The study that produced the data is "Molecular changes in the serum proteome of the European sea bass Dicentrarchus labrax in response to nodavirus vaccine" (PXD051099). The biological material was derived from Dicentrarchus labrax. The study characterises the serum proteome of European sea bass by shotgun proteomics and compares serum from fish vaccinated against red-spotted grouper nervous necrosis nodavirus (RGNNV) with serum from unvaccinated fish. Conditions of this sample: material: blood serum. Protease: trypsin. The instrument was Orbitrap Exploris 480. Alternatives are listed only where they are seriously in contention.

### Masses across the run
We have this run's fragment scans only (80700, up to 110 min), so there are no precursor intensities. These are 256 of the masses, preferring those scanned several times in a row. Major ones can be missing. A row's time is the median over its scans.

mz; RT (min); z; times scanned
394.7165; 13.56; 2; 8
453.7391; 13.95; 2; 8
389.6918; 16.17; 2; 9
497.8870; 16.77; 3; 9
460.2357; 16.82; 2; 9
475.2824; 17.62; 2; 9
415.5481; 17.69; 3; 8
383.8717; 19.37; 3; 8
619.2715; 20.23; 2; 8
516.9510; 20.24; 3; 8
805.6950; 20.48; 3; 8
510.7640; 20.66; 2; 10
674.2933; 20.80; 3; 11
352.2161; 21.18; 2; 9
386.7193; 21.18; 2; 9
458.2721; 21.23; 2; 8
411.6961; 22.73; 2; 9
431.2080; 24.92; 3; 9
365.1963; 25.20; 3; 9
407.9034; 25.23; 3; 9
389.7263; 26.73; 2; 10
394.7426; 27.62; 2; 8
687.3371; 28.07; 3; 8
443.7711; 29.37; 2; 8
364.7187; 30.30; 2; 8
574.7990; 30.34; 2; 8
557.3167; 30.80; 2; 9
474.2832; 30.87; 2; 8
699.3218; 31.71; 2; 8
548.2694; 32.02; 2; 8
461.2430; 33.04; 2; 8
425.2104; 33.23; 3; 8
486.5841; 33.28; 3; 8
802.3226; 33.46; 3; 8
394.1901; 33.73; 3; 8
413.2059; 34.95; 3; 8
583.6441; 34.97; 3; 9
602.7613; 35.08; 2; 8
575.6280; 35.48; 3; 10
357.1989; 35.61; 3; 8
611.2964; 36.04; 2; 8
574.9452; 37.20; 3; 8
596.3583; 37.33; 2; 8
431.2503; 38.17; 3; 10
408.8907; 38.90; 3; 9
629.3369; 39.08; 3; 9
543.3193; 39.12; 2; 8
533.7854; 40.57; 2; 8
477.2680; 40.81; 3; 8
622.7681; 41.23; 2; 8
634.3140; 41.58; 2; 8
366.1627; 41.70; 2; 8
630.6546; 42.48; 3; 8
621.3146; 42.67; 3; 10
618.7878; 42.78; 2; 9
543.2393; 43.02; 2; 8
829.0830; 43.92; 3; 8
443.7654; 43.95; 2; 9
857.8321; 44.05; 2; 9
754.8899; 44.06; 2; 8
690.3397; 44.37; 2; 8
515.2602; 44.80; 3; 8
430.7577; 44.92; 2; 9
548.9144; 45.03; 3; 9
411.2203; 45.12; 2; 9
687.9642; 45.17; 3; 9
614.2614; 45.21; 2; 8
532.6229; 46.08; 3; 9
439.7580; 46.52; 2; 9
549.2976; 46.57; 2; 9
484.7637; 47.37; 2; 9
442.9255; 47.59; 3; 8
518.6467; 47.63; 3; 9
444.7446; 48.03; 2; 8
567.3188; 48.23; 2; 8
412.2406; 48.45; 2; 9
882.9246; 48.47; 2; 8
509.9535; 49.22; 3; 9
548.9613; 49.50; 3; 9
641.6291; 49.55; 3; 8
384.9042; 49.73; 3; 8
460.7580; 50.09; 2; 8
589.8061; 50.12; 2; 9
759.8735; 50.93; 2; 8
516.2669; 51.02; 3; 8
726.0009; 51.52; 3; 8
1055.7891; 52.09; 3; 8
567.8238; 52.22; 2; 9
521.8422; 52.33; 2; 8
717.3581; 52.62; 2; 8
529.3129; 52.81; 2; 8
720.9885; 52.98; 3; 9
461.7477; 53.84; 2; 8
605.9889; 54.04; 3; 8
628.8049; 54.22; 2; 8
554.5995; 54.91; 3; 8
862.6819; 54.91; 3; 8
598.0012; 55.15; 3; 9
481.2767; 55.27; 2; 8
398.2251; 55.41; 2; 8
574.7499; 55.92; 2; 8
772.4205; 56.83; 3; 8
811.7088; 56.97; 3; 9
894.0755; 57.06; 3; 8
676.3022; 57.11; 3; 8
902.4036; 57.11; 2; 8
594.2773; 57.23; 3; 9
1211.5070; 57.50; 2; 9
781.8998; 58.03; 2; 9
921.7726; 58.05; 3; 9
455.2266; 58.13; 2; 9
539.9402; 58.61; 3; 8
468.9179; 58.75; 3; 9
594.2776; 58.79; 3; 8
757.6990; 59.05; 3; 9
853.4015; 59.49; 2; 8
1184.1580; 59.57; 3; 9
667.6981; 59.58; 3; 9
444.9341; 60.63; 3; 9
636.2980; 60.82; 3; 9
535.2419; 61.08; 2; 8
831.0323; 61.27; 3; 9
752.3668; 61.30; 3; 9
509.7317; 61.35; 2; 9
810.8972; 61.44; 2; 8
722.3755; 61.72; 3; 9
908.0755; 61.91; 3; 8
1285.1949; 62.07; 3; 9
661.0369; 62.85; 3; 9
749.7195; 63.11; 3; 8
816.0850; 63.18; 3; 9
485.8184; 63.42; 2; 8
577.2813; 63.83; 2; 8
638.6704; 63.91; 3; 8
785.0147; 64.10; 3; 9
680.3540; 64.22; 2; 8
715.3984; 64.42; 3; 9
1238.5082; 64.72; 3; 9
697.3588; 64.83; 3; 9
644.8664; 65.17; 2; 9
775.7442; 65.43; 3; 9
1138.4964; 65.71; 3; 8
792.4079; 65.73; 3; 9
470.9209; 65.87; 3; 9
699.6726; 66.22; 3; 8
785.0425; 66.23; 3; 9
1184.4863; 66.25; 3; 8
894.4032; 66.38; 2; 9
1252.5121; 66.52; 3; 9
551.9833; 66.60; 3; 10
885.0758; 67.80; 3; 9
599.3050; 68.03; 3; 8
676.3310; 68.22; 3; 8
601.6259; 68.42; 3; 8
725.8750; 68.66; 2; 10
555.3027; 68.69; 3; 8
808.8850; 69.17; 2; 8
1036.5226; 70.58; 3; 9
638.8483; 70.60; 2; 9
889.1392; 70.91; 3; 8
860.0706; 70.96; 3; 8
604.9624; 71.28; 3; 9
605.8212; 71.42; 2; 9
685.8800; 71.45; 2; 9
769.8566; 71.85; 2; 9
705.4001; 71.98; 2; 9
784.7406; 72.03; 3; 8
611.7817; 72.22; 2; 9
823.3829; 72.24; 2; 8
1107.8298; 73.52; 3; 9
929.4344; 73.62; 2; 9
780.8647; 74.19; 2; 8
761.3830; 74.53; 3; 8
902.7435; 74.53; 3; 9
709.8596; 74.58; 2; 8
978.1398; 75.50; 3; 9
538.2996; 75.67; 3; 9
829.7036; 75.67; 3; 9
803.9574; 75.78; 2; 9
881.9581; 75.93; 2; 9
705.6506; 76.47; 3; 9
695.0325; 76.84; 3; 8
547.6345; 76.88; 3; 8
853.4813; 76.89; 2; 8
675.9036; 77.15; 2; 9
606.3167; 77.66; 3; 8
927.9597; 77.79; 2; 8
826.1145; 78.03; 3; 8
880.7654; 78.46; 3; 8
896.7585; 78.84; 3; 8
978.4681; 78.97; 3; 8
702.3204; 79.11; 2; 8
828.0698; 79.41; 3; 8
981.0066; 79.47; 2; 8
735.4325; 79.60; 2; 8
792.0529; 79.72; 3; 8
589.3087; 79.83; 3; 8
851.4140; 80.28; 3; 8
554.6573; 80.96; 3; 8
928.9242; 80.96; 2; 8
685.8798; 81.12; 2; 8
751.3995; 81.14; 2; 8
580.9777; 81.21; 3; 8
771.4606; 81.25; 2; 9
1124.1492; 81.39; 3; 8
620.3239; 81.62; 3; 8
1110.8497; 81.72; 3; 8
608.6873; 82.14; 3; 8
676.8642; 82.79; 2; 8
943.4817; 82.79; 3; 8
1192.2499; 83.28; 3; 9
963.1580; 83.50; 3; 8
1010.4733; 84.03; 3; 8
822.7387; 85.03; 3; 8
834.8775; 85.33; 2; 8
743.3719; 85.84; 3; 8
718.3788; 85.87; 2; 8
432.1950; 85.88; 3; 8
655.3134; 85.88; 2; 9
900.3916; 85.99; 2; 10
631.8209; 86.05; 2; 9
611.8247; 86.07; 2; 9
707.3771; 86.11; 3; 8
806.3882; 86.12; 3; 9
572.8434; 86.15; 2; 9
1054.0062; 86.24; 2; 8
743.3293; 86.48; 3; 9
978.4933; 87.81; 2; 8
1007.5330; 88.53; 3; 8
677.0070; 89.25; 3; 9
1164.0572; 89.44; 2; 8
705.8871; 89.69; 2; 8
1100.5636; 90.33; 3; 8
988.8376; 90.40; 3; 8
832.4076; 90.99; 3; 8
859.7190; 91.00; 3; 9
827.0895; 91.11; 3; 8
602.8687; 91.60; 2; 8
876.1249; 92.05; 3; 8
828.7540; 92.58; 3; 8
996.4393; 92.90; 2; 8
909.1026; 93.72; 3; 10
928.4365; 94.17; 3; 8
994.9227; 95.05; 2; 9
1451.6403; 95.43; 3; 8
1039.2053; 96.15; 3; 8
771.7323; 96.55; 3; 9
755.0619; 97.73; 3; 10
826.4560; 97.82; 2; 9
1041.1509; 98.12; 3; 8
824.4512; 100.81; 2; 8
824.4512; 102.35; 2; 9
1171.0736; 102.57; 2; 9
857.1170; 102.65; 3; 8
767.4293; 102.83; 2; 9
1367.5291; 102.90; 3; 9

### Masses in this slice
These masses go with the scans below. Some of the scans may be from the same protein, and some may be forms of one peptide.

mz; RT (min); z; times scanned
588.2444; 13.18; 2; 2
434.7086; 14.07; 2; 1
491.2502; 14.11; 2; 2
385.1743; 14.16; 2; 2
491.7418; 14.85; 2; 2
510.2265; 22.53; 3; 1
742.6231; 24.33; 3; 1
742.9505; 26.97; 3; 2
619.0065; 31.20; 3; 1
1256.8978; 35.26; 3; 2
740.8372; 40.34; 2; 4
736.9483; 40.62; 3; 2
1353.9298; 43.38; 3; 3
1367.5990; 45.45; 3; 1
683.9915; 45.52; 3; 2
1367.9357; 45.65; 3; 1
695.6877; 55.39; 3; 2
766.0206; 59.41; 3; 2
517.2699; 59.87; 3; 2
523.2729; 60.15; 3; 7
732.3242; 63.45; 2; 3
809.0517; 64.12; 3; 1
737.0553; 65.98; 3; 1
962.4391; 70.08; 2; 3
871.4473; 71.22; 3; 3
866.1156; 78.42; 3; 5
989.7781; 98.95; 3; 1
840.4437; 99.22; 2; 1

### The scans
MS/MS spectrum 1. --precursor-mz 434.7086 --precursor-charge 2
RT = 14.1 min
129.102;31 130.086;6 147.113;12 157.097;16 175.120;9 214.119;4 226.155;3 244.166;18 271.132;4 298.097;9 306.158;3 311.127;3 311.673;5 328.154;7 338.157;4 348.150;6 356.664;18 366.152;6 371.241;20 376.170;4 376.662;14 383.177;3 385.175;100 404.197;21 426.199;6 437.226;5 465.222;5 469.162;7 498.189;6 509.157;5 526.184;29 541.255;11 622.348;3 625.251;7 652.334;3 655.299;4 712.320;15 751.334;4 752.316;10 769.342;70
Assigned peaks:
mz,ion
147.113,y(1) +K
244.166,y(2) +P
404.197,y(3) +C[+57.0215]
541.255,y(4) +H
271.132,y(4)^2
655.299,y(5) +N
328.154,y(5)^2
712.320,y(6) +G
356.664,y(6)^2
769.342,y(7) +G
385.175,y(7)^2
157.097,b(2) +VG
214.119,b(3) +G
465.222,b(5) +NH
625.251,b(6) +C[+57.0215]
130.086,y(1)-17
226.155,y(2)-18
348.150,y(6)-17^2
752.316,y(7)-17
376.662,y(7)-17^2
129.102,a(2)
437.226,a(5)
426.199,prec-17^2
298.097,internal HC[+57.0215]
366.152,internal GGNH
469.162,internal GNHC[+57.0215]
Peptide matches: {"VGGNHC[+57.0215]PK": "99%"}
Source protein: Coagulation factor VIIi (A0A8P4KKF0)

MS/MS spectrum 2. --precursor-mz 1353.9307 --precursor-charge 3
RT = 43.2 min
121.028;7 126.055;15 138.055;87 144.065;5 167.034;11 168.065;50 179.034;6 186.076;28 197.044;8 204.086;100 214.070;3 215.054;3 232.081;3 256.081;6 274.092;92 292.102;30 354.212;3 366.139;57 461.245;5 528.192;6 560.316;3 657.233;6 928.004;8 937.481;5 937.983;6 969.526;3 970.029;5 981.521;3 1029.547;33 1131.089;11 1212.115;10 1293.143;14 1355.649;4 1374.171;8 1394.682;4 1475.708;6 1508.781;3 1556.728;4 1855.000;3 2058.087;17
Assigned peaks: -
Peptide matches: no confident match

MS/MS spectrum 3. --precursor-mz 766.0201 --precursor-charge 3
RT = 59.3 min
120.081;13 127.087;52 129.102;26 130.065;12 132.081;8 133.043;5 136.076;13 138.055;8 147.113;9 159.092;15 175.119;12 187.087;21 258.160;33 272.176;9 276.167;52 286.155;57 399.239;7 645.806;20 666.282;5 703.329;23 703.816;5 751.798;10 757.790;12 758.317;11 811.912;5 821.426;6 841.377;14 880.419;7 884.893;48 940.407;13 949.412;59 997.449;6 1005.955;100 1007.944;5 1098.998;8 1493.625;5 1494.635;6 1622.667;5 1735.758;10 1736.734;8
Assigned peaks:
mz,ion
175.119,y(1) +R
276.167,y(2) +T
645.806,y(11)^2
841.377,y(14)^2 +FED
884.893,y(15)^2 +S
949.412,y(16)^2 +E
1005.955,y(17)^2 +L
1098.998,y(18)^2 +W
286.155,b(2) +VW
399.239,b(3) +L
940.407,y(16)-18^2
997.449,y(17)-17^2
258.160,a(2)
120.081,F immonium
159.092,W immonium
Peptide matches: {"VWLESFEDEQAASEQRDTR": "99%"}
Source protein: Complement C1q A chain (LOC127371330, A0A8C4GNB7)

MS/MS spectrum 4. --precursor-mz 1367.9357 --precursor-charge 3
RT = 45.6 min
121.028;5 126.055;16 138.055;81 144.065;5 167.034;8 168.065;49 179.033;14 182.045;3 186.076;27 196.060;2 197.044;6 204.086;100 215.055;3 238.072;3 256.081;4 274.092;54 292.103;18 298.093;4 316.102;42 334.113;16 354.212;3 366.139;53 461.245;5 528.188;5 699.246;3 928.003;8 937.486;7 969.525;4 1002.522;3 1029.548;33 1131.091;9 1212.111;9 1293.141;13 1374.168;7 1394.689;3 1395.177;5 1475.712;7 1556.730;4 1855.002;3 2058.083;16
Assigned peaks: -
Peptide matches: not identified

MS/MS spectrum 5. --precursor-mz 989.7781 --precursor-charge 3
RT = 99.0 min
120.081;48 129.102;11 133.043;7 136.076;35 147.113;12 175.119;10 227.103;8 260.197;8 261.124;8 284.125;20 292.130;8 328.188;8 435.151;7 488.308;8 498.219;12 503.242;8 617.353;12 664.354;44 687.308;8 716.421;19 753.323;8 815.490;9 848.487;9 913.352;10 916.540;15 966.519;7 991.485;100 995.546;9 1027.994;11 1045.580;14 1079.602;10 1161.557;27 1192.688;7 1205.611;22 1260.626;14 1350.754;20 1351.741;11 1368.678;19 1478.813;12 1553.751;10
Assigned peaks:
mz,ion
147.113,y(1) +K
260.197,y(2) +L
488.308,y(4) +DL
617.353,y(5) +E
716.421,y(6) +V
815.490,y(7) +V
916.540,y(8) +T
1045.580,y(9) +E
1205.611,y(10) +C[+57.0215]
1368.678,y(11) +Y
1553.751,y(13) +GQ
1027.994,y(18)^2
753.323,b(6)
913.352,b(7) +C[+57.0215]
129.102,y(1)-18
227.103,internal PE
284.125,internal PEG
292.130,internal YQ
328.188,internal VVE
120.081,F immonium
133.043,C(cam) immonium
136.076,Y immonium
Peptide matches: {"TSYQC[+57.0215]LC[+57.0215]PEGFAGQYC[+57.0215]ETVVEDLLK": "99%"}
Source protein: Coagulation factor VIIi (A0A8P4KKF0)

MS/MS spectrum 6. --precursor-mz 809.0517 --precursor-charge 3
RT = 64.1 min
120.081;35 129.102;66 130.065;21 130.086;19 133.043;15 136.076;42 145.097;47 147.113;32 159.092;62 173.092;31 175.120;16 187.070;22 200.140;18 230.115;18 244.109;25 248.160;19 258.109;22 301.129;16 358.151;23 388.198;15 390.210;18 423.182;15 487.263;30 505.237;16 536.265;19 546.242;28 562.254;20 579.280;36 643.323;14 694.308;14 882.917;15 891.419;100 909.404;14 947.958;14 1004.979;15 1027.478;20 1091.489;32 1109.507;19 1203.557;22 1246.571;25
Assigned peaks: -
Peptide matches: unidentified

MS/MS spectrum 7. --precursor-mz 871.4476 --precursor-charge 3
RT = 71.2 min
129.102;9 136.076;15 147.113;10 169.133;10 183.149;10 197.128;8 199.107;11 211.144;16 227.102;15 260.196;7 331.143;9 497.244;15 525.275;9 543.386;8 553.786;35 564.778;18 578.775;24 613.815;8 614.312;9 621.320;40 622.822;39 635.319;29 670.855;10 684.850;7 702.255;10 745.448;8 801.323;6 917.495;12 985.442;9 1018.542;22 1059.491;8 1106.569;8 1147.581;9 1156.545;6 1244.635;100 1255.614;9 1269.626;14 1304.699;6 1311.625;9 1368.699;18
Assigned peaks:
mz,ion
147.113,y(1) +K
260.196,y(2) +L
543.386,y(5) +VAL
745.448,y(7) +SD
917.495,y(9) +GD
1018.542,y(10) +T
1147.581,y(11) +E
1244.635,y(12) +P
622.822,y(12)^2
211.144,b(2) +IP
525.275,b(10)^2
1106.569,b(11) +G
553.786,b(11)^2
1269.626,b(12) +Y
635.319,b(12)^2
1368.699,b(13) +V
684.850,b(13)^2
129.102,y(1)-18
613.815,y(12)-18^2
614.312,y(12)-17^2
1304.699,b(13)-64
183.149,a(2)
169.133,internal PV-28
197.128,internal PV
199.107,internal PE-28
227.102,internal PE
136.076,Y immonium
Peptide matches: {"IPVAM[+15.9949]AIAHEGYVPETGDSDVALLK": "99%"}
Source protein: Coagulation factor VIIi (A0A8P4KKF0)

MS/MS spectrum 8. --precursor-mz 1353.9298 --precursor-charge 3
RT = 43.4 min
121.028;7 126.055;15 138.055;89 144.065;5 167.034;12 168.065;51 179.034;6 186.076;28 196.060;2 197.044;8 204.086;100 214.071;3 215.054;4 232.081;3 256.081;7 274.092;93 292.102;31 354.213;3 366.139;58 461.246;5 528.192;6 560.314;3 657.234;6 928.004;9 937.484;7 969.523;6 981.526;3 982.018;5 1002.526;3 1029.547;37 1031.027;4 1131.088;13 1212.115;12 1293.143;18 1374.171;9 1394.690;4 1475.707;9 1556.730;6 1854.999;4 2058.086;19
Assigned peaks: -
Peptide matches: not identified

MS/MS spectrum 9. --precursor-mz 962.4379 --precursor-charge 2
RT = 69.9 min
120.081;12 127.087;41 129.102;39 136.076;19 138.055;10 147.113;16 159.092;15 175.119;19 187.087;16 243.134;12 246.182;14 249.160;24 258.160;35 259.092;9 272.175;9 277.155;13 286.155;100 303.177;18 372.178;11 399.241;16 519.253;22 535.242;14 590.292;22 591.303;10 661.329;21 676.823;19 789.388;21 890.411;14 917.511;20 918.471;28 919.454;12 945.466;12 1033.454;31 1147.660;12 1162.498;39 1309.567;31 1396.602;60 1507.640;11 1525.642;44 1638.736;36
Compared with scan 3, this peptide measures about 372.18 Da lighter. Shared peaks include scan 3's b(2), b(3) and y(1).
Assigned peaks:
mz,ion
175.119,y(1) +R
303.177,y(2) +Q
519.253,y(4) +SE
590.292,y(5) +A
661.329,y(6) +A
789.388,y(7) +Q
1033.454,y(9) +DE
1162.498,y(10) +E
1309.567,y(11) +F
1396.602,y(12) +S
1525.642,y(13) +E
1638.736,y(14) +L
286.155,b(2) +VW
399.241,b(3) +L
1507.640,y(13)-18
258.160,a(2)
243.134,internal LE
120.081,F immonium
159.092,W immonium
Peptide matches: {"VWLESFEDEQAASEQR": "99%"}
Source protein: Complement C1q A chain (LOC127371330, A0A8C4GNB7)

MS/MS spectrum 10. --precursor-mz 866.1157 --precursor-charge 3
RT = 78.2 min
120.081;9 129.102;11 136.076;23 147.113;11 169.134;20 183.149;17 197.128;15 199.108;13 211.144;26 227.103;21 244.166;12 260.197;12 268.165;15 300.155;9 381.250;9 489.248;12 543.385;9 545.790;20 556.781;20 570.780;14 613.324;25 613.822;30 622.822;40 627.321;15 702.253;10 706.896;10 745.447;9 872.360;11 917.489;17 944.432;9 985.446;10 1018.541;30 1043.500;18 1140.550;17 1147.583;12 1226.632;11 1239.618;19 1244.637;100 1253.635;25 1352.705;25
Compared with scan 7, the neutral mass is about 16.00 Da lighter. Shared peaks include that scan's y(2), y(5), y(7), y(9), y(10), y(11), y(12) and y(12)^2. Shifted by that mass, divided by the ion's charge: scan 7's b(11)^2 to 545.790, b(12) to 1253.635, b(12)^2 to 627.321, b(13) to 1352.705.
Assigned peaks:
mz,ion
147.113,y(1) +K
260.197,y(2) +L
543.385,y(5) +VAL
745.447,y(7) +SD
917.489,y(9) +GD
1018.541,y(10) +T
1147.583,y(11) +E
1244.637,y(12) +P
622.822,y(12)^2
211.144,b(2) +IP
381.250,b(4) +VA
545.790,b(11)^2
1253.635,b(12) +Y
627.321,b(12)^2
1352.705,b(13) +V
129.102,y(1)-18
1226.632,y(12)-18
613.822,y(12)-18^2
183.149,a(2)
169.134,internal PV-28
197.128,internal PV
199.108,internal PE-28
227.103,internal PE
268.165,internal PVA
136.076,Y immonium
Peptide matches: {"IPVAMAIAHEGYVPETGDSDVALLK": "99%"}
Source protein: Coagulation factor VIIi (A0A8P4KKF0)

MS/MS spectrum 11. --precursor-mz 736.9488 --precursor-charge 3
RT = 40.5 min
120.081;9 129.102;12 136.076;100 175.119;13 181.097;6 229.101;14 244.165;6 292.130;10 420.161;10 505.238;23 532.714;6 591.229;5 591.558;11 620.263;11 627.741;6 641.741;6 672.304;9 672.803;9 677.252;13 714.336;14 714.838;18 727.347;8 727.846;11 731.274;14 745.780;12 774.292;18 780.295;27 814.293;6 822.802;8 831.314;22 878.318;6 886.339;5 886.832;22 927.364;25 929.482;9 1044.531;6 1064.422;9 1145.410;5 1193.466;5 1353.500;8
Assigned peaks:
mz,ion
175.119,y(1) +R
181.097,y(3)^2 +GE
505.238,y(5) +GS
620.263,y(6) +D
780.295,y(7) +C[+57.0215]
927.364,y(8) +F
1064.422,y(9) +H
532.714,y(9)^2
1193.466,y(10) +E
1353.500,y(11) +C[+57.0215]
677.252,y(11)^2
745.780,y(12)^2 +H
774.292,y(13)^2 +G
831.314,y(14)^2 +N
420.161,b(3) +C[+39.9949]LY
1145.410,b(9)
641.741,b(10)^2 +H
822.802,y(14)-17^2
886.339,y(15)-18^2
886.832,y(15)-17^2
229.101,a(2)
731.274,prec-17^3
292.130,internal YQ
120.081,F immonium
136.076,Y immonium
Peptide matches: {"C[+39.9949]LYQNGHC[+57.0215]EHFC[+57.0215]DGSGER": "70%"}
Source protein: Coagulation factor VIIi (A0A8P4KKF0), if the peptide is right

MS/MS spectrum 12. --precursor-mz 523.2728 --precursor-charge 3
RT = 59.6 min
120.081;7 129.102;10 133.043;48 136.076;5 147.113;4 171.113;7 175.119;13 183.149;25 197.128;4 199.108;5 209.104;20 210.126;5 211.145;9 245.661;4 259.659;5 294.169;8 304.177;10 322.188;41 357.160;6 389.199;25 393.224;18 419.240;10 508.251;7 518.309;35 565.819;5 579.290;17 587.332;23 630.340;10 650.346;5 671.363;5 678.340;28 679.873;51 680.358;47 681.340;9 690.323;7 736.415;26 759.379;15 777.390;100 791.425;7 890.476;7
Assigned peaks:
mz,ion
175.119,y(1) +R
393.224,y(3) +FA
508.251,y(4) +D
579.290,y(5) +A
777.390,y(7) +PT
389.199,y(7)^2
890.476,y(8) +L
680.358,y(12)^2
209.104,b(2) +HA
322.188,b(3) +I
419.240,b(4) +P
210.126,b(4)^2
518.309,b(5) +V
259.659,b(5)^2
678.340,b(6) +C[+57.0215]
791.425,b(7) +L
759.379,y(7)-18
304.177,b(3)-18
650.346,a(6)
171.113,internal PT-28
183.149,internal IP-28
197.128,internal PV
199.108,internal PT
211.145,internal IP
357.160,internal PVC[+57.0215]
120.081,F immonium
133.043,C(cam) immonium
Peptide matches: {"HAIPVC[+57.0215]LPTADFAR": "99%"}
Source protein: Coagulation factor VIIi (A0A8P4KKF0)

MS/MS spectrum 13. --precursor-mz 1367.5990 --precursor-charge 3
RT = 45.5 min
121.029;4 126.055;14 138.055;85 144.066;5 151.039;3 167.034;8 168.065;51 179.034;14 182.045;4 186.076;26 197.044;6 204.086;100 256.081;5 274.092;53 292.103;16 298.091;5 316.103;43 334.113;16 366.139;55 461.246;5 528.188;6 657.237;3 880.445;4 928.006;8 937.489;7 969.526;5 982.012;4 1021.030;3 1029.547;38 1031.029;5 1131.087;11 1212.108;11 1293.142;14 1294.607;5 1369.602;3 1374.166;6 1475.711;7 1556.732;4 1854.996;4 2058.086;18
Assigned peaks: -
Peptide matches: none found

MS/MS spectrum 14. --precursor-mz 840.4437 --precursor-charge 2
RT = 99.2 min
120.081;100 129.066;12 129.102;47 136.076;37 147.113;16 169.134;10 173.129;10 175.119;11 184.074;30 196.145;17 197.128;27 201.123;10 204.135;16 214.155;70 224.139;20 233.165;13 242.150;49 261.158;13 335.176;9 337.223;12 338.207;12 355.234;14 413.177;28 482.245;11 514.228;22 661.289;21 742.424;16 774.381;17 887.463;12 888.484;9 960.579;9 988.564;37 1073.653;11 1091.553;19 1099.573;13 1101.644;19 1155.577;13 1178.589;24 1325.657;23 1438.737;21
Assigned peaks:
mz,ion
413.177,y(3) +HQE
514.228,y(4) +T
661.289,y(5) +F
774.381,y(6) +L
887.463,y(7) +L
1091.553,y(9) +GF
1178.589,y(10) +S
1325.657,y(11) +F
1438.737,y(12) +I
242.150,b(2) +QI
355.234,b(3) +I
224.139,b(2)-18
337.223,b(3)-18
338.207,b(3)-17
214.155,a(2)
233.165,internal IF-28
261.158,internal IF
120.081,F immonium
Peptide matches: {"QIIFSGFLLFTHQE": "99%"}
Source protein: Complement C1q A chain (LOC127371330, A0A8C4GNB7)

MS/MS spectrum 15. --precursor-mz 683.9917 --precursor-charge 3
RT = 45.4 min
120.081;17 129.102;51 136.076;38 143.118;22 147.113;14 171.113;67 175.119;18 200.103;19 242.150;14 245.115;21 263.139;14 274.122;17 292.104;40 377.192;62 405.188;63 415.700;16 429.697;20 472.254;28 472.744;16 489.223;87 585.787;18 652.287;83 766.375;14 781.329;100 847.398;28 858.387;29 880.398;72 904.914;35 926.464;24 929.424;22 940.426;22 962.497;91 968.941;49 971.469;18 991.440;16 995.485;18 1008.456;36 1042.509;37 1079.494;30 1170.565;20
Assigned peaks:
mz,ion
175.119,y(1) +R
489.223,y(4) +PC[+57.0215]G
245.115,y(4)^2
652.287,y(5) +Y
781.329,y(6) +E
880.398,y(7) +V
1008.456,y(8) +Q
1079.494,y(9) +A
847.398,y(14)^2
904.914,y(15)^2 +N[+0.9840]
940.426,y(16)^2 +A
968.941,y(17)^2 +G
171.113,b(2) +LG
242.150,b(3) +A
858.387,b(8)
429.697,b(8)^2
971.469,b(9) +I
1042.509,b(10) +A
1170.565,b(11) +Q
585.787,b(11)^2
929.424,b(17)-18^2
143.118,a(2)
200.103,internal AQ
274.122,internal C[+57.0215]I
136.076,Y immonium
Peptide matches: {"LGAN[+0.9840]GRQC[+57.0215]IAQVEYPC[+57.0215]GR": "98%"}
Source protein: Coagulation factor VIIi (A0A8P4KKF0)

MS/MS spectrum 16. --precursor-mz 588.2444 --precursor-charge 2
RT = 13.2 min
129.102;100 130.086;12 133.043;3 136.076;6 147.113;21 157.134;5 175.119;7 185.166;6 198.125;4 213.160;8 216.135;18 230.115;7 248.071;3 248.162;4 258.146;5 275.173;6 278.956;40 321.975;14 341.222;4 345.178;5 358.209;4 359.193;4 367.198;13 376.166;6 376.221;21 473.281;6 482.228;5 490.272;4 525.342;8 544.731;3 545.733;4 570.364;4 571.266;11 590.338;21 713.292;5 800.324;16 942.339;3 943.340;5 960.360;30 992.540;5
Assigned peaks:
mz,ion
147.113,y(1) +K
367.198,y(3) +GY
482.228,y(4) +D
713.292,y(6) +C[+57.0215]A
800.324,y(7) +S
960.360,y(8) +C[+57.0215]
544.731,y(9)^2 +K
216.135,b(2) +SK
376.166,b(3) +C[+57.0215]
129.102,y(1)-18
130.086,y(1)-17
942.339,y(8)-18
198.125,b(2)-18
133.043,C(cam) immonium
136.076,Y immonium
Peptide matches: {"SKC[+57.0215]SC[+57.0215]ADGYK": "99%"}
Source protein: Coagulation factor VIIi (A0A8P4KKF0)

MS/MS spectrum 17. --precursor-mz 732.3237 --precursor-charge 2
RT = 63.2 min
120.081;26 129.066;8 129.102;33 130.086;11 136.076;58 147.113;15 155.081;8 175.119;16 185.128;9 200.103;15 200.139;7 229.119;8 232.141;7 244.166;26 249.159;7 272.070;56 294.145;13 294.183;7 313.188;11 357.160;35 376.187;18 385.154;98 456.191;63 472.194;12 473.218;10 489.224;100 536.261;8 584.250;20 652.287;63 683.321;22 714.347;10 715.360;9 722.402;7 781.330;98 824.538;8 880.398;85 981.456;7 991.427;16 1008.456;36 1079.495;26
Compared with scan 15, this peptide measures about 586.32 Da lighter. Shared peaks include that scan's y(1), y(4), y(5), y(6), y(7), y(8) and y(9). Moved by the same mass: that scan's b(8) to 272.070 (b(2) here), b(9) to 385.154 (b(3) here), b(10) to 456.191 (b(4) here), b(11) to 584.250 (b(5) here).
Assigned peaks:
mz,ion
175.119,y(1) +R
232.141,y(2) +G
489.224,y(4) +PC[+57.0215]
652.287,y(5) +Y
781.330,y(6) +E
880.398,y(7) +V
1008.456,y(8) +Q
1079.495,y(9) +A
272.070,b(2) +[-17.0265]-QC[+57.0215]
385.154,b(3) +I
456.191,b(4) +A
584.250,b(5) +Q
683.321,b(6) +V
472.194,y(4)-17
991.427,y(8)-17
357.160,a(3)
185.128,internal IA
200.103,internal AQ
229.119,internal VE
313.188,internal IAQ
473.218,internal C[+57.0215]IAQ
136.076,Y immonium
Peptide matches: {"[-17.0265]-QC[+57.0215]IAQVEYPC[+57.0215]GR": "99%"}
Source protein: Coagulation factor VIIi (A0A8P4KKF0)

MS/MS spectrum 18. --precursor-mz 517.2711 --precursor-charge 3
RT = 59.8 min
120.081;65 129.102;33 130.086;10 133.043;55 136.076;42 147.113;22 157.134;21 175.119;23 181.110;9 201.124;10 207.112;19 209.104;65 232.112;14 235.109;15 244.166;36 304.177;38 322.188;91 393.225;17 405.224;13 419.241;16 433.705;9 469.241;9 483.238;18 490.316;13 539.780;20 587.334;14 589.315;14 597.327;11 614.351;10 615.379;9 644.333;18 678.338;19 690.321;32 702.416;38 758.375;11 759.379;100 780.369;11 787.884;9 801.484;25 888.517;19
Relative to scan 12, the neutral mass is about 18.01 Da lighter. Shared peaks include scan 12's b(2), b(3), b(4), b(6), y(1) and y(3). Moved by the same mass: that scan's y(7) to 759.379.
Assigned peaks:
mz,ion
175.119,y(1) +R
393.225,y(3) +FA
759.379,y(7)
209.104,b(2) +HA
322.188,b(3) +I
419.241,b(4) +P
678.338,b(6) +VC[+57.0215]
304.177,b(3)-18
181.110,a(2)
120.081,F immonium
133.043,C(cam) immonium
Peptide matches: {"HAIPVC[+57.0215]LPT[-18.0106]ADFAR": "55%", "HAIPVC[+57.0215]LPTAD[-18.0106]FAR": "30%"}
The peaks do not settle the modification site.
Source protein: Coagulation factor VIIi (A0A8P4KKF0)

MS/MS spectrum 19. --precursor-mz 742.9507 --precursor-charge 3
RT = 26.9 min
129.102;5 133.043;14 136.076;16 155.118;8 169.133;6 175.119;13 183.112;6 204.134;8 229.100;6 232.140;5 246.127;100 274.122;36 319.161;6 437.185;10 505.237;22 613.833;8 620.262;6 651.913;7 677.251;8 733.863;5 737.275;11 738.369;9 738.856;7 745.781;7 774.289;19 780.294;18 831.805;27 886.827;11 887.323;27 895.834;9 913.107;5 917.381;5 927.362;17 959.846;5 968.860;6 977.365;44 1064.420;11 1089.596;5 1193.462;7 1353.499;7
Assigned peaks:
mz,ion
175.119,y(1) +R
505.237,y(5)
620.262,y(6) +D
780.294,y(7) +C[+57.0215]
927.362,y(8) +F
1064.420,y(9) +H
1193.462,y(10) +E
1353.499,y(11) +C[+57.0215]
677.251,y(11)^2
745.781,y(12)^2 +H
774.289,y(13)^2 +G
831.805,y(14)^2 +N[+0.9840]
895.834,y(15)^2 +Q
977.365,y(16)^2 +Y
651.913,y(16)^3
274.122,b(2) +C[+57.0215]L
437.185,b(3) +Y
886.827,y(15)-18^2
887.323,y(15)-17^2
968.860,y(16)-17^2
133.043,a(1)
246.127,a(2)
737.275,prec-17^3
136.076,Y immonium
Peptide matches: {"C[+57.0215]LYQN[+0.9840]GHC[+57.0215]EHFC[+57.0215]DGSGER": "99%"}
Source protein: Coagulation factor VIIi (A0A8P4KKF0)

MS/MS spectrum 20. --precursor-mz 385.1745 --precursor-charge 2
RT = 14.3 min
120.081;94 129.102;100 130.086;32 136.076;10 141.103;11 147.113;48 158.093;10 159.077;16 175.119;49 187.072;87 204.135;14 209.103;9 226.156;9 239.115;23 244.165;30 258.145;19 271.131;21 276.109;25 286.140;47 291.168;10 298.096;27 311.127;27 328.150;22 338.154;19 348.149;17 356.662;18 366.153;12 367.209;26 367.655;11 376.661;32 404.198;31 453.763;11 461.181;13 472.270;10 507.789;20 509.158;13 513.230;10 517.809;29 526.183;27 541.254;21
Against scan 1, the neutral mass is about 99.07 Da lighter. The peaks in common include that scan's y(1), y(2), y(3), y(4), y(4)^2, y(5)^2 and y(6)^2. Shifted by that mass: that scan's b(5) to 366.153 (b(4) here), b(6) to 526.183 (b(5) here).
Assigned peaks:
mz,ion
147.113,y(1) +K
244.165,y(2) +P
404.198,y(3) +C[+57.0215]
541.254,y(4) +H
271.131,y(4)^2
328.150,y(5)^2 +N
356.662,y(6)^2 +G
366.153,b(4)
526.183,b(5) +C[+57.0215]
129.102,y(1)-18
130.086,y(1)-17
226.156,y(2)-18
348.149,y(6)-17^2
509.158,b(5)-17
376.661,prec-17^2
Peptide matches: {"GGNHC[+57.0215]PK": "99%"}
Source protein: Coagulation factor VIIi (A0A8P4KKF0)

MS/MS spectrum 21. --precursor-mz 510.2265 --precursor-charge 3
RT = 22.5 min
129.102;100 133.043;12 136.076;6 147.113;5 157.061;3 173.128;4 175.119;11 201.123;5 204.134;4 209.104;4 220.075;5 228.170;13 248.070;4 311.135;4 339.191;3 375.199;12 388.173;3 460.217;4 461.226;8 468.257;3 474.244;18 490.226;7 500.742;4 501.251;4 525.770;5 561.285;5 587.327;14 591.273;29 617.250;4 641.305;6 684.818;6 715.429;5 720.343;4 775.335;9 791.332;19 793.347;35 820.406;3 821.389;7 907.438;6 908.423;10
Assigned peaks:
mz,ion
175.119,y(1) +R
474.244,y(5)
587.327,y(6) +L
715.429,y(7) +K
468.257,y(9)^2 +GY
525.770,y(10)^2 +D
561.285,y(11)^2 +A
641.305,y(12)^2 +C[+57.0215]
684.818,y(13)^2 +S
248.070,b(2) +C[+57.0215]S
133.043,a(1)
220.075,a(2)
136.076,Y immonium
Peptide matches: {"C[+57.0215]SC[+57.0215]ADGYKLGANGR": "99%"}
Source protein: Coagulation factor VIIi (A0A8P4KKF0)

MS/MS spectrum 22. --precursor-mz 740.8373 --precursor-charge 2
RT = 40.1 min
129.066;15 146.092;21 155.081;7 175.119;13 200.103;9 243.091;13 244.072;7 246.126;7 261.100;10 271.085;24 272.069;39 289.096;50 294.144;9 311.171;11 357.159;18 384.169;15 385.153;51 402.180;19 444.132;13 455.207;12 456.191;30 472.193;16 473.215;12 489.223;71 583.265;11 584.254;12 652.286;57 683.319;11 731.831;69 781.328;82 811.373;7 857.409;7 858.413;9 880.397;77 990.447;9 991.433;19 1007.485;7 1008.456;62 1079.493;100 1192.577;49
Relative to scan 17, the neutral mass is about 17.03 Da heavier. Recurring here: scan 17's y(1), y(4), y(5), y(6), y(7), y(8) and y(9). Shifted by that mass: scan 17's b(2) to 289.096, b(3) to 402.180, b(4) to 473.215.
Assigned peaks:
mz,ion
175.119,y(1) +R
489.223,y(4) +PC[+57.0215]G
652.286,y(5) +Y
781.328,y(6) +E
880.397,y(7) +V
1008.456,y(8) +Q
1079.493,y(9) +A
1192.577,y(10) +I
289.096,b(2) +QC[+57.0215]
402.180,b(3) +I
473.215,b(4) +A
472.193,y(4)-17
990.447,y(8)-18
991.433,y(8)-17
271.085,b(2)-18
272.069,b(2)-17
384.169,b(3)-18
385.153,b(3)-17
455.207,b(4)-18
456.191,b(4)-17
583.265,b(5)-18
584.254,b(5)-17
683.319,b(6)-17
811.373,b(7)-18
261.100,a(2)
731.831,prec-18^2
200.103,internal AQ
Peptide matches: {"QC[+57.0215]IAQVEYPC[+57.0215]GR": "99%"}
Source protein: Coagulation factor VIIi (A0A8P4KKF0)

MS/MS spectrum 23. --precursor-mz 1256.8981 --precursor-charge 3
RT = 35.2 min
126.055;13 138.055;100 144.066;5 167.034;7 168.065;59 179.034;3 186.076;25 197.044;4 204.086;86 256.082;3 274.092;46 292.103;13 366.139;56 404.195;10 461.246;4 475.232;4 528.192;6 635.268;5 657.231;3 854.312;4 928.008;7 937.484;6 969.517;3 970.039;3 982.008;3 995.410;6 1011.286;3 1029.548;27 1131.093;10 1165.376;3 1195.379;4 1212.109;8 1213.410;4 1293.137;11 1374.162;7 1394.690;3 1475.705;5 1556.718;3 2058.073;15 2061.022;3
Assigned peaks: -
Peptide matches: no peptide assigned

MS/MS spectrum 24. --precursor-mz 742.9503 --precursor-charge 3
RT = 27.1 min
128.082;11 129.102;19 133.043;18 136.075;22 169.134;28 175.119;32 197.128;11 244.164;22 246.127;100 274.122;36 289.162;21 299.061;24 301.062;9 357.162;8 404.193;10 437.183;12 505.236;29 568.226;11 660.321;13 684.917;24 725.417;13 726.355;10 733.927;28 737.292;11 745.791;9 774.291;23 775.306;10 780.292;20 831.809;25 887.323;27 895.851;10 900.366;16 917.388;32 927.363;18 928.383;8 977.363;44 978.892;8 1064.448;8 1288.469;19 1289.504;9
Same precursor as scan 19 and at about the same time. The peaks in common include that scan's y(1), y(5), y(7), y(8), y(12)^2, y(13)^2, y(14)^2 and y(16)^2.
Assigned peaks:
mz,ion
175.119,y(1) +R
505.236,y(5)
780.292,y(7) +C[+57.0215]D
927.363,y(8) +F
745.791,y(12)^2
774.291,y(13)^2 +G
831.809,y(14)^2 +N[+0.9840]
977.363,y(16)^2 +YQ
274.122,b(2) +C[+57.0215]L
437.183,b(3) +Y
737.292,b(6) +QN[+0.9840]G
887.323,y(15)-17^2
133.043,a(1)
246.127,a(2)
136.075,Y immonium
Peptide matches: {"C[+57.0215]LYQN[+0.9840]GHC[+57.0215]EHFC[+57.0215]DGSGER": "98%"}
Source protein: Coagulation factor VIIi (A0A8P4KKF0)

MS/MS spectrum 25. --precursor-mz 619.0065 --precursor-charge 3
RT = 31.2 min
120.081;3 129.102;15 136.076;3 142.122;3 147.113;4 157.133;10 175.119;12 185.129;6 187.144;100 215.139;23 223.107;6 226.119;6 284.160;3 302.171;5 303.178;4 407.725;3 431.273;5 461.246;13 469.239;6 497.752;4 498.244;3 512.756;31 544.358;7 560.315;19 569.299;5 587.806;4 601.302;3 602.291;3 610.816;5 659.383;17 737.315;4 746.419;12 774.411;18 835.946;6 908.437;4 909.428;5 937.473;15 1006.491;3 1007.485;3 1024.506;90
Assigned peaks:
mz,ion
175.119,y(1) +R
461.246,y(4) +GQT
560.315,y(5) +V
659.383,y(6) +V
746.419,y(7) +S
835.946,y(15)^2
185.129,b(2) +LA
157.133,a(2)
Peptide matches: {"LAPQKTDLNQSVVGQTR": "90%"}
Source protein: Coagulation factor VIIi (A0A8P4KKF0)

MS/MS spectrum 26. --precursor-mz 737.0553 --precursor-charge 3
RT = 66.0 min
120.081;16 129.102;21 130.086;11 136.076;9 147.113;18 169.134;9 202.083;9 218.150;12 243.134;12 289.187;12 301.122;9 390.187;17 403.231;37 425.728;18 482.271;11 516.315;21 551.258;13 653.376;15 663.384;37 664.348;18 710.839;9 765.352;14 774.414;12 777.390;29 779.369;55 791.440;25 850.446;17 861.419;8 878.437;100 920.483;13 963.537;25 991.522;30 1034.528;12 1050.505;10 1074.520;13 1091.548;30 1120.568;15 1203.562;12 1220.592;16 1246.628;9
Against scan 12, this peptide measures about 641.35 Da heavier. The peaks in common include that scan's y(7). Moved by the same mass: scan 12's b(2) to 850.446 (b(8) here), b(3) to 963.537 (b(9) here).
Assigned peaks:
mz,ion
777.390,y(7)
1050.505,y(9) +C[+57.0215]L
1246.628,y(11) +PV
850.446,b(8)
425.728,b(8)^2
963.537,b(9) +I
482.271,b(9)^2
120.081,F immonium
Peptide matches: {"SVALDRHAIPVC[+57.0215]LPTADFAR": "60%"}
Source protein: Coagulation factor VIIi (A0A8P4KKF0), if the peptide is right
Probable co-eluting peptide: LGEHNIDVLEGNEQFINAAK [z=3] - y(1) 147.113, y(2) 218.150, y(3) 289.187, y(4) 403.231, y(5) 516.315, b(5) 551.258, y(6) 663.384, b(7) 779.369, y(7) 791.440, b(8) 878.437, y(8) 920.483, b(9) 991.522, y(9) 1034.528, y(10) 1091.548, b(10) 1120.568, y(11) 1220.592

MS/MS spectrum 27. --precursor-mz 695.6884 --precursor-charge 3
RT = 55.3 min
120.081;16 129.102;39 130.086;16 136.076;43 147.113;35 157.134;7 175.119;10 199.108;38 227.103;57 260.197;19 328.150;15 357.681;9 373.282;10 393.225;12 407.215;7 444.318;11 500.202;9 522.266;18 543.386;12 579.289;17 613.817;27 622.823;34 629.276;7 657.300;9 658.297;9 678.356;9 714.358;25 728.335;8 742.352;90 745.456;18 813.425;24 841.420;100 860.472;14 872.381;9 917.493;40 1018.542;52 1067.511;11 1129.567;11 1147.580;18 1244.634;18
Against scan 10, the neutral mass is about 511.28 Da lighter. Shared peaks include scan 10's y(1), y(2), y(5), y(9), y(10), y(11), y(12) and y(12)^2. Moved by the same mass: that scan's b(12) to 742.352 (b(7) here), b(13) to 841.420 (b(8) here).
Assigned peaks:
mz,ion
147.113,y(1) +K
260.197,y(2) +L
373.282,y(3) +L
444.318,y(4) +A
543.386,y(5) +V
860.472,y(8) +DSD
917.493,y(9) +G
1018.542,y(10) +T
1147.580,y(11) +E
1244.634,y(12) +P
622.823,y(12)^2
393.225,b(4)
522.266,b(5) +E
579.289,b(6) +G
742.352,b(7) +Y
841.420,b(8) +V
1067.511,b(10) +PE
129.102,y(1)-18
130.086,y(1)-17
1129.567,y(11)-18
613.817,y(12)-18^2
157.134,a(2)
714.358,a(7)
813.425,a(8)
199.108,internal PE-28
227.103,internal PE
328.150,internal PET
500.202,internal PETGD
136.076,Y immonium
Peptide matches: {"AIAHEGYVPETGDSDVALLK": "99%"}
Source protein: Coagulation factor VIIi (A0A8P4KKF0)

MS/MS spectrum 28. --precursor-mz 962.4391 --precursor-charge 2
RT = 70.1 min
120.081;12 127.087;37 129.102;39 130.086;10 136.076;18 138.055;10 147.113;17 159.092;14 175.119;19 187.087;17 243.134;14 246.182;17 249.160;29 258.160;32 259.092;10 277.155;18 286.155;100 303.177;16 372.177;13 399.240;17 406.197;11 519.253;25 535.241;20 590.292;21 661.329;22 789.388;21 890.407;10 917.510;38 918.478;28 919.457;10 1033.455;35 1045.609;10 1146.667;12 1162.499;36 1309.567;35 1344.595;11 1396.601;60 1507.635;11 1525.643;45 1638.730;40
The same precursor as scan 9 and at about the same time. Shared peaks include scan 9's y(6), y(7), y(9), y(10), y(11), y(12), y(13) and y(14).
Assigned peaks:
mz,ion
175.119,y(1) +R
303.177,y(2) +Q
519.253,y(4) +SE
590.292,y(5) +A
661.329,y(6) +A
789.388,y(7) +Q
1033.455,y(9) +DE
1162.499,y(10) +E
1309.567,y(11) +F
1396.601,y(12) +S
1525.643,y(13) +E
1638.730,y(14) +L
286.155,b(2) +VW
399.240,b(3) +L
1507.635,y(13)-18
258.160,a(2)
243.134,internal LE
120.081,F immonium
159.092,W immonium
Peptide matches: {"VWLESFEDEQAASEQR": "99%"}
Source protein: Complement C1q A chain (LOC127371330, A0A8C4GNB7)

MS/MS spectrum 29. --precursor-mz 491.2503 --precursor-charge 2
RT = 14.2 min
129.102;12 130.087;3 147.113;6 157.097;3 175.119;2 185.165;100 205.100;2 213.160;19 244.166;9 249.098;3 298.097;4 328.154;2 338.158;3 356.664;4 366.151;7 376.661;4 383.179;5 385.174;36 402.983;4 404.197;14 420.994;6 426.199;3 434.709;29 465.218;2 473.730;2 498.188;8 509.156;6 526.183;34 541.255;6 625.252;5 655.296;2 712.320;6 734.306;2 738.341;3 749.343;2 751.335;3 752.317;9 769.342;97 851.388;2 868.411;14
Relative to scan 1, the neutral mass is about 113.08 Da heavier. The peaks in common include scan 1's y(3), y(4), y(5), y(5)^2, y(6), y(6)^2, y(7) and y(7)^2. Moved by the same mass: that scan's b(6) to 738.341 (b(7) here).
Assigned peaks:
mz,ion
147.113,y(1) +K
244.166,y(2) +P
404.197,y(3) +C[+57.0215]
541.255,y(4) +H
655.296,y(5) +N
328.154,y(5)^2
712.320,y(6) +G
356.664,y(6)^2
769.342,y(7) +G
385.174,y(7)^2
868.411,y(8) +V
434.709,y(8)^2
213.160,b(2) +LV
738.341,b(7)
129.102,y(1)-18
130.087,y(1)-17
752.317,y(7)-17
376.661,y(7)-17^2
851.388,y(8)-17
426.199,y(8)-17^2
185.165,a(2)
157.097,internal VG
298.097,internal HC[+57.0215]
366.151,internal GGNH
Peptide matches: {"LVGGNHC[+57.0215]PK": "99%"}
Source protein: Coagulation factor VIIi (A0A8P4KKF0)

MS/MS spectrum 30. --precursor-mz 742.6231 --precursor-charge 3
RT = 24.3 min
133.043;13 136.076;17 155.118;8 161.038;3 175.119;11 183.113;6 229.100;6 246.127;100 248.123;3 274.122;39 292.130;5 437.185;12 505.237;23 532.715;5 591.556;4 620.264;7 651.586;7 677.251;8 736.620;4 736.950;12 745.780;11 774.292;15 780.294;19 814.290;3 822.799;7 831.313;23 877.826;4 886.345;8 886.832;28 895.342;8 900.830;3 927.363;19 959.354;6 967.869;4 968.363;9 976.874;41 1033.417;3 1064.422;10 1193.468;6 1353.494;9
Against scan 24, this peptide measures about 0.98 Da lighter. The peaks in common include scan 24's b(2), b(3), y(1), y(5), y(7), y(8), y(12)^2 and y(13)^2. Shifted by that mass, divided by the ion's charge: scan 24's y(14)^2 to 831.313, y(16)^2 to 976.874.
Assigned peaks:
mz,ion
175.119,y(1) +R
505.237,y(5)
620.264,y(6) +D
780.294,y(7) +C[+57.0215]
927.363,y(8) +F
1064.422,y(9) +H
532.715,y(9)^2
1193.468,y(10) +E
1353.494,y(11) +C[+57.0215]
677.251,y(11)^2
745.780,y(12)^2 +H
774.292,y(13)^2 +G
831.313,y(14)^2 +N
895.342,y(15)^2 +Q
976.874,y(16)^2 +Y
651.586,y(16)^3
274.122,b(2) +C[+57.0215]L
437.185,b(3) +Y
822.799,y(14)-17^2
886.345,y(15)-18^2
886.832,y(15)-17^2
967.869,y(16)-18^2
968.363,y(16)-17^2
133.043,a(1)
246.127,a(2)
736.620,prec-18^3
736.950,prec-17^3
292.130,internal YQ
136.076,Y immonium
Peptide matches: {"C[+57.0215]LYQNGHC[+57.0215]EHFC[+57.0215]DGSGER": "99%"}
Source protein: Coagulation factor VIIi (A0A8P4KKF0)

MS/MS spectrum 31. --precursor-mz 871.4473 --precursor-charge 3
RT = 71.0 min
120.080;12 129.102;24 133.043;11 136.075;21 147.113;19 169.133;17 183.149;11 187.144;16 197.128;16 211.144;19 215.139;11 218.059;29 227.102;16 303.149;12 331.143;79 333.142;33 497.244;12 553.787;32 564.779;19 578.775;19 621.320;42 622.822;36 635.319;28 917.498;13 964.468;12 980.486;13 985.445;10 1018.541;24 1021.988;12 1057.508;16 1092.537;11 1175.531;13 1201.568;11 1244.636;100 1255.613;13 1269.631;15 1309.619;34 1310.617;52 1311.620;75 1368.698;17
Same precursor as scan 7 and at about the same time. Shared peaks include that scan's b(12), b(12)^2, b(13), y(1), y(9), y(10), y(12) and y(12)^2.
Assigned peaks:
mz,ion
147.113,y(1) +K
187.144,y(3)^2 +LL
917.498,y(9)
1018.541,y(10) +T
1244.636,y(12) +PE
622.822,y(12)^2
211.144,b(2) +IP
553.787,b(11)^2
1269.631,b(12) +Y
635.319,b(12)^2
1368.698,b(13) +V
129.102,y(1)-18
183.149,a(2)
136.075,Y immonium
Peptide matches: {"IPVAM[+15.9949]AIAHEGYVPETGDSDVALLK": "90%"}
Source protein: Coagulation factor VIIi (A0A8P4KKF0)

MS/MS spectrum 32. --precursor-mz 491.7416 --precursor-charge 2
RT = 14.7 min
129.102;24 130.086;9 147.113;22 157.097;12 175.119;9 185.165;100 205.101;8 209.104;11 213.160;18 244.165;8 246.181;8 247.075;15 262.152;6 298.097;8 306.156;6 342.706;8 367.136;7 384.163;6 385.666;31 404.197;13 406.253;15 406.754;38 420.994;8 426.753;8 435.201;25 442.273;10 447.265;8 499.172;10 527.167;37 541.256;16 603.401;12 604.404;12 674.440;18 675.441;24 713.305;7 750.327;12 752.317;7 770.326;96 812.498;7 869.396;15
Against scan 29, the neutral mass is about 0.98 Da heavier. Shared peaks include scan 29's b(2), y(1), y(2), y(3) and y(4). Shifted by that mass, divided by the ion's charge: that scan's y(6) to 713.305, y(7) to 770.326, y(7)^2 to 385.666, y(8) to 869.396, y(8)^2 to 435.201.
Assigned peaks:
mz,ion
147.113,y(1) +K
244.165,y(2) +P
404.197,y(3) +C[+57.0215]
541.256,y(4) +H
713.305,y(6) +GN[+0.9840]
770.326,y(7) +G
385.666,y(7)^2
869.396,y(8) +V
435.201,y(8)^2
213.160,b(2) +LV
129.102,y(1)-18
130.086,y(1)-17
185.165,a(2)
157.097,internal VG
298.097,internal HC[+57.0215]
367.136,internal GGN[+0.9840]H
Peptide matches: {"LVGGN[+0.9840]HC[+57.0215]PK": "95%"}
Source protein: Coagulation factor VIIi (A0A8P4KKF0)

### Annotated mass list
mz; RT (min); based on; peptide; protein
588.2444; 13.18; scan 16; SKC[+57.0215]SC[+57.0215]ADGYK; Coagulation factor VIIi (A0A8P4KKF0)
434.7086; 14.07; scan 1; VGGNHC[+57.0215]PK; Coagulation factor VIIi (A0A8P4KKF0)
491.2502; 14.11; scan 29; LVGGNHC[+57.0215]PK; Coagulation factor VIIi (A0A8P4KKF0)
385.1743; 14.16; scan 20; GGNHC[+57.0215]PK; Coagulation factor VIIi (A0A8P4KKF0)
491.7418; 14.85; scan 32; LVGGN[+0.9840]HC[+57.0215]PK; Coagulation factor VIIi (A0A8P4KKF0)
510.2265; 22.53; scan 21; C[+57.0215]SC[+57.0215]ADGYKLGANGR; Coagulation factor VIIi (A0A8P4KKF0)
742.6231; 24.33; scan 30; C[+57.0215]LYQNGHC[+57.0215]EHFC[+57.0215]DGSGER; Coagulation factor VIIi (A0A8P4KKF0)
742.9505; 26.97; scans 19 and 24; C[+57.0215]LYQN[+0.9840]GHC[+57.0215]EHFC[+57.0215]DGSGER; Coagulation factor VIIi (A0A8P4KKF0)
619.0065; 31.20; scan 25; LAPQKTDLNQSVVGQTR; Coagulation factor VIIi (A0A8P4KKF0)
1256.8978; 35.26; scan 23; unknown; -
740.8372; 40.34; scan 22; QC[+57.0215]IAQVEYPC[+57.0215]GR; Coagulation factor VIIi (A0A8P4KKF0)
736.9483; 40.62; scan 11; C[+39.9949]LYQNGHC[+57.0215]EHFC[+57.0215]DGSGER (uncertain); Coagulation factor VIIi (A0A8P4KKF0), if the peptide is right
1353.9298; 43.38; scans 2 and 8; unknown; -
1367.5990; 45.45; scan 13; unknown; -
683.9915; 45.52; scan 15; LGAN[+0.9840]GRQC[+57.0215]IAQVEYPC[+57.0215]GR; Coagulation factor VIIi (A0A8P4KKF0)
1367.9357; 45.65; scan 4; unknown; -
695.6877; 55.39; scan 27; AIAHEGYVPETGDSDVALLK; Coagulation factor VIIi (A0A8P4KKF0)
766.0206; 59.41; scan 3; VWLESFEDEQAASEQRDTR; Complement C1q A chain (A0A8C4GNB7)
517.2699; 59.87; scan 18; HAIPVC[+57.0215]LPT[-18.0106]ADFAR (site uncertain); Coagulation factor VIIi (A0A8P4KKF0)
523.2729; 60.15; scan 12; HAIPVC[+57.0215]LPTADFAR; Coagulation factor VIIi (A0A8P4KKF0)
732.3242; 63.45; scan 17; [-17.0265]-QC[+57.0215]IAQVEYPC[+57.0215]GR; Coagulation factor VIIi (A0A8P4KKF0)
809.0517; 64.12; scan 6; unknown; -
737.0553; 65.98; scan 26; SVALDRHAIPVC[+57.0215]LPTADFAR (uncertain); Coagulation factor VIIi (A0A8P4KKF0), if the peptide is right
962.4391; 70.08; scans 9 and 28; VWLESFEDEQAASEQR; Complement C1q A chain (A0A8C4GNB7)
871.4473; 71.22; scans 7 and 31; IPVAM[+15.9949]AIAHEGYVPETGDSDVALLK; Coagulation factor VIIi (A0A8P4KKF0)
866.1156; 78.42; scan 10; IPVAMAIAHEGYVPETGDSDVALLK; Coagulation factor VIIi (A0A8P4KKF0)
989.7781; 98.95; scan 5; TSYQC[+57.0215]LC[+57.0215]PEGFAGQYC[+57.0215]ETVVEDLLK; Coagulation factor VIIi (A0A8P4KKF0)
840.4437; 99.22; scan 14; QIIFSGFLLFTHQE; Complement C1q A chain (A0A8C4GNB7)

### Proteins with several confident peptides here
- Scans 1, 5, 7, 10, 12, 15, 16, 17, 18, 19, 20, 21, 22, 24, 25, 27, 29, 30, 31 and 32: 13 peptides of Coagulation factor VIIi (A0A8P4KKF0). These scans cover residues 105-201, 262-286 and 296-309 of its 460 residues. Scans 11 and 26 may belong here too.
- Scans 3, 9, 14 and 28: 3 peptides of Complement C1q A chain (LOC127371330, A0A8C4GNB7). These scans cover residues 223-241 and 244-257 of its 257 residues.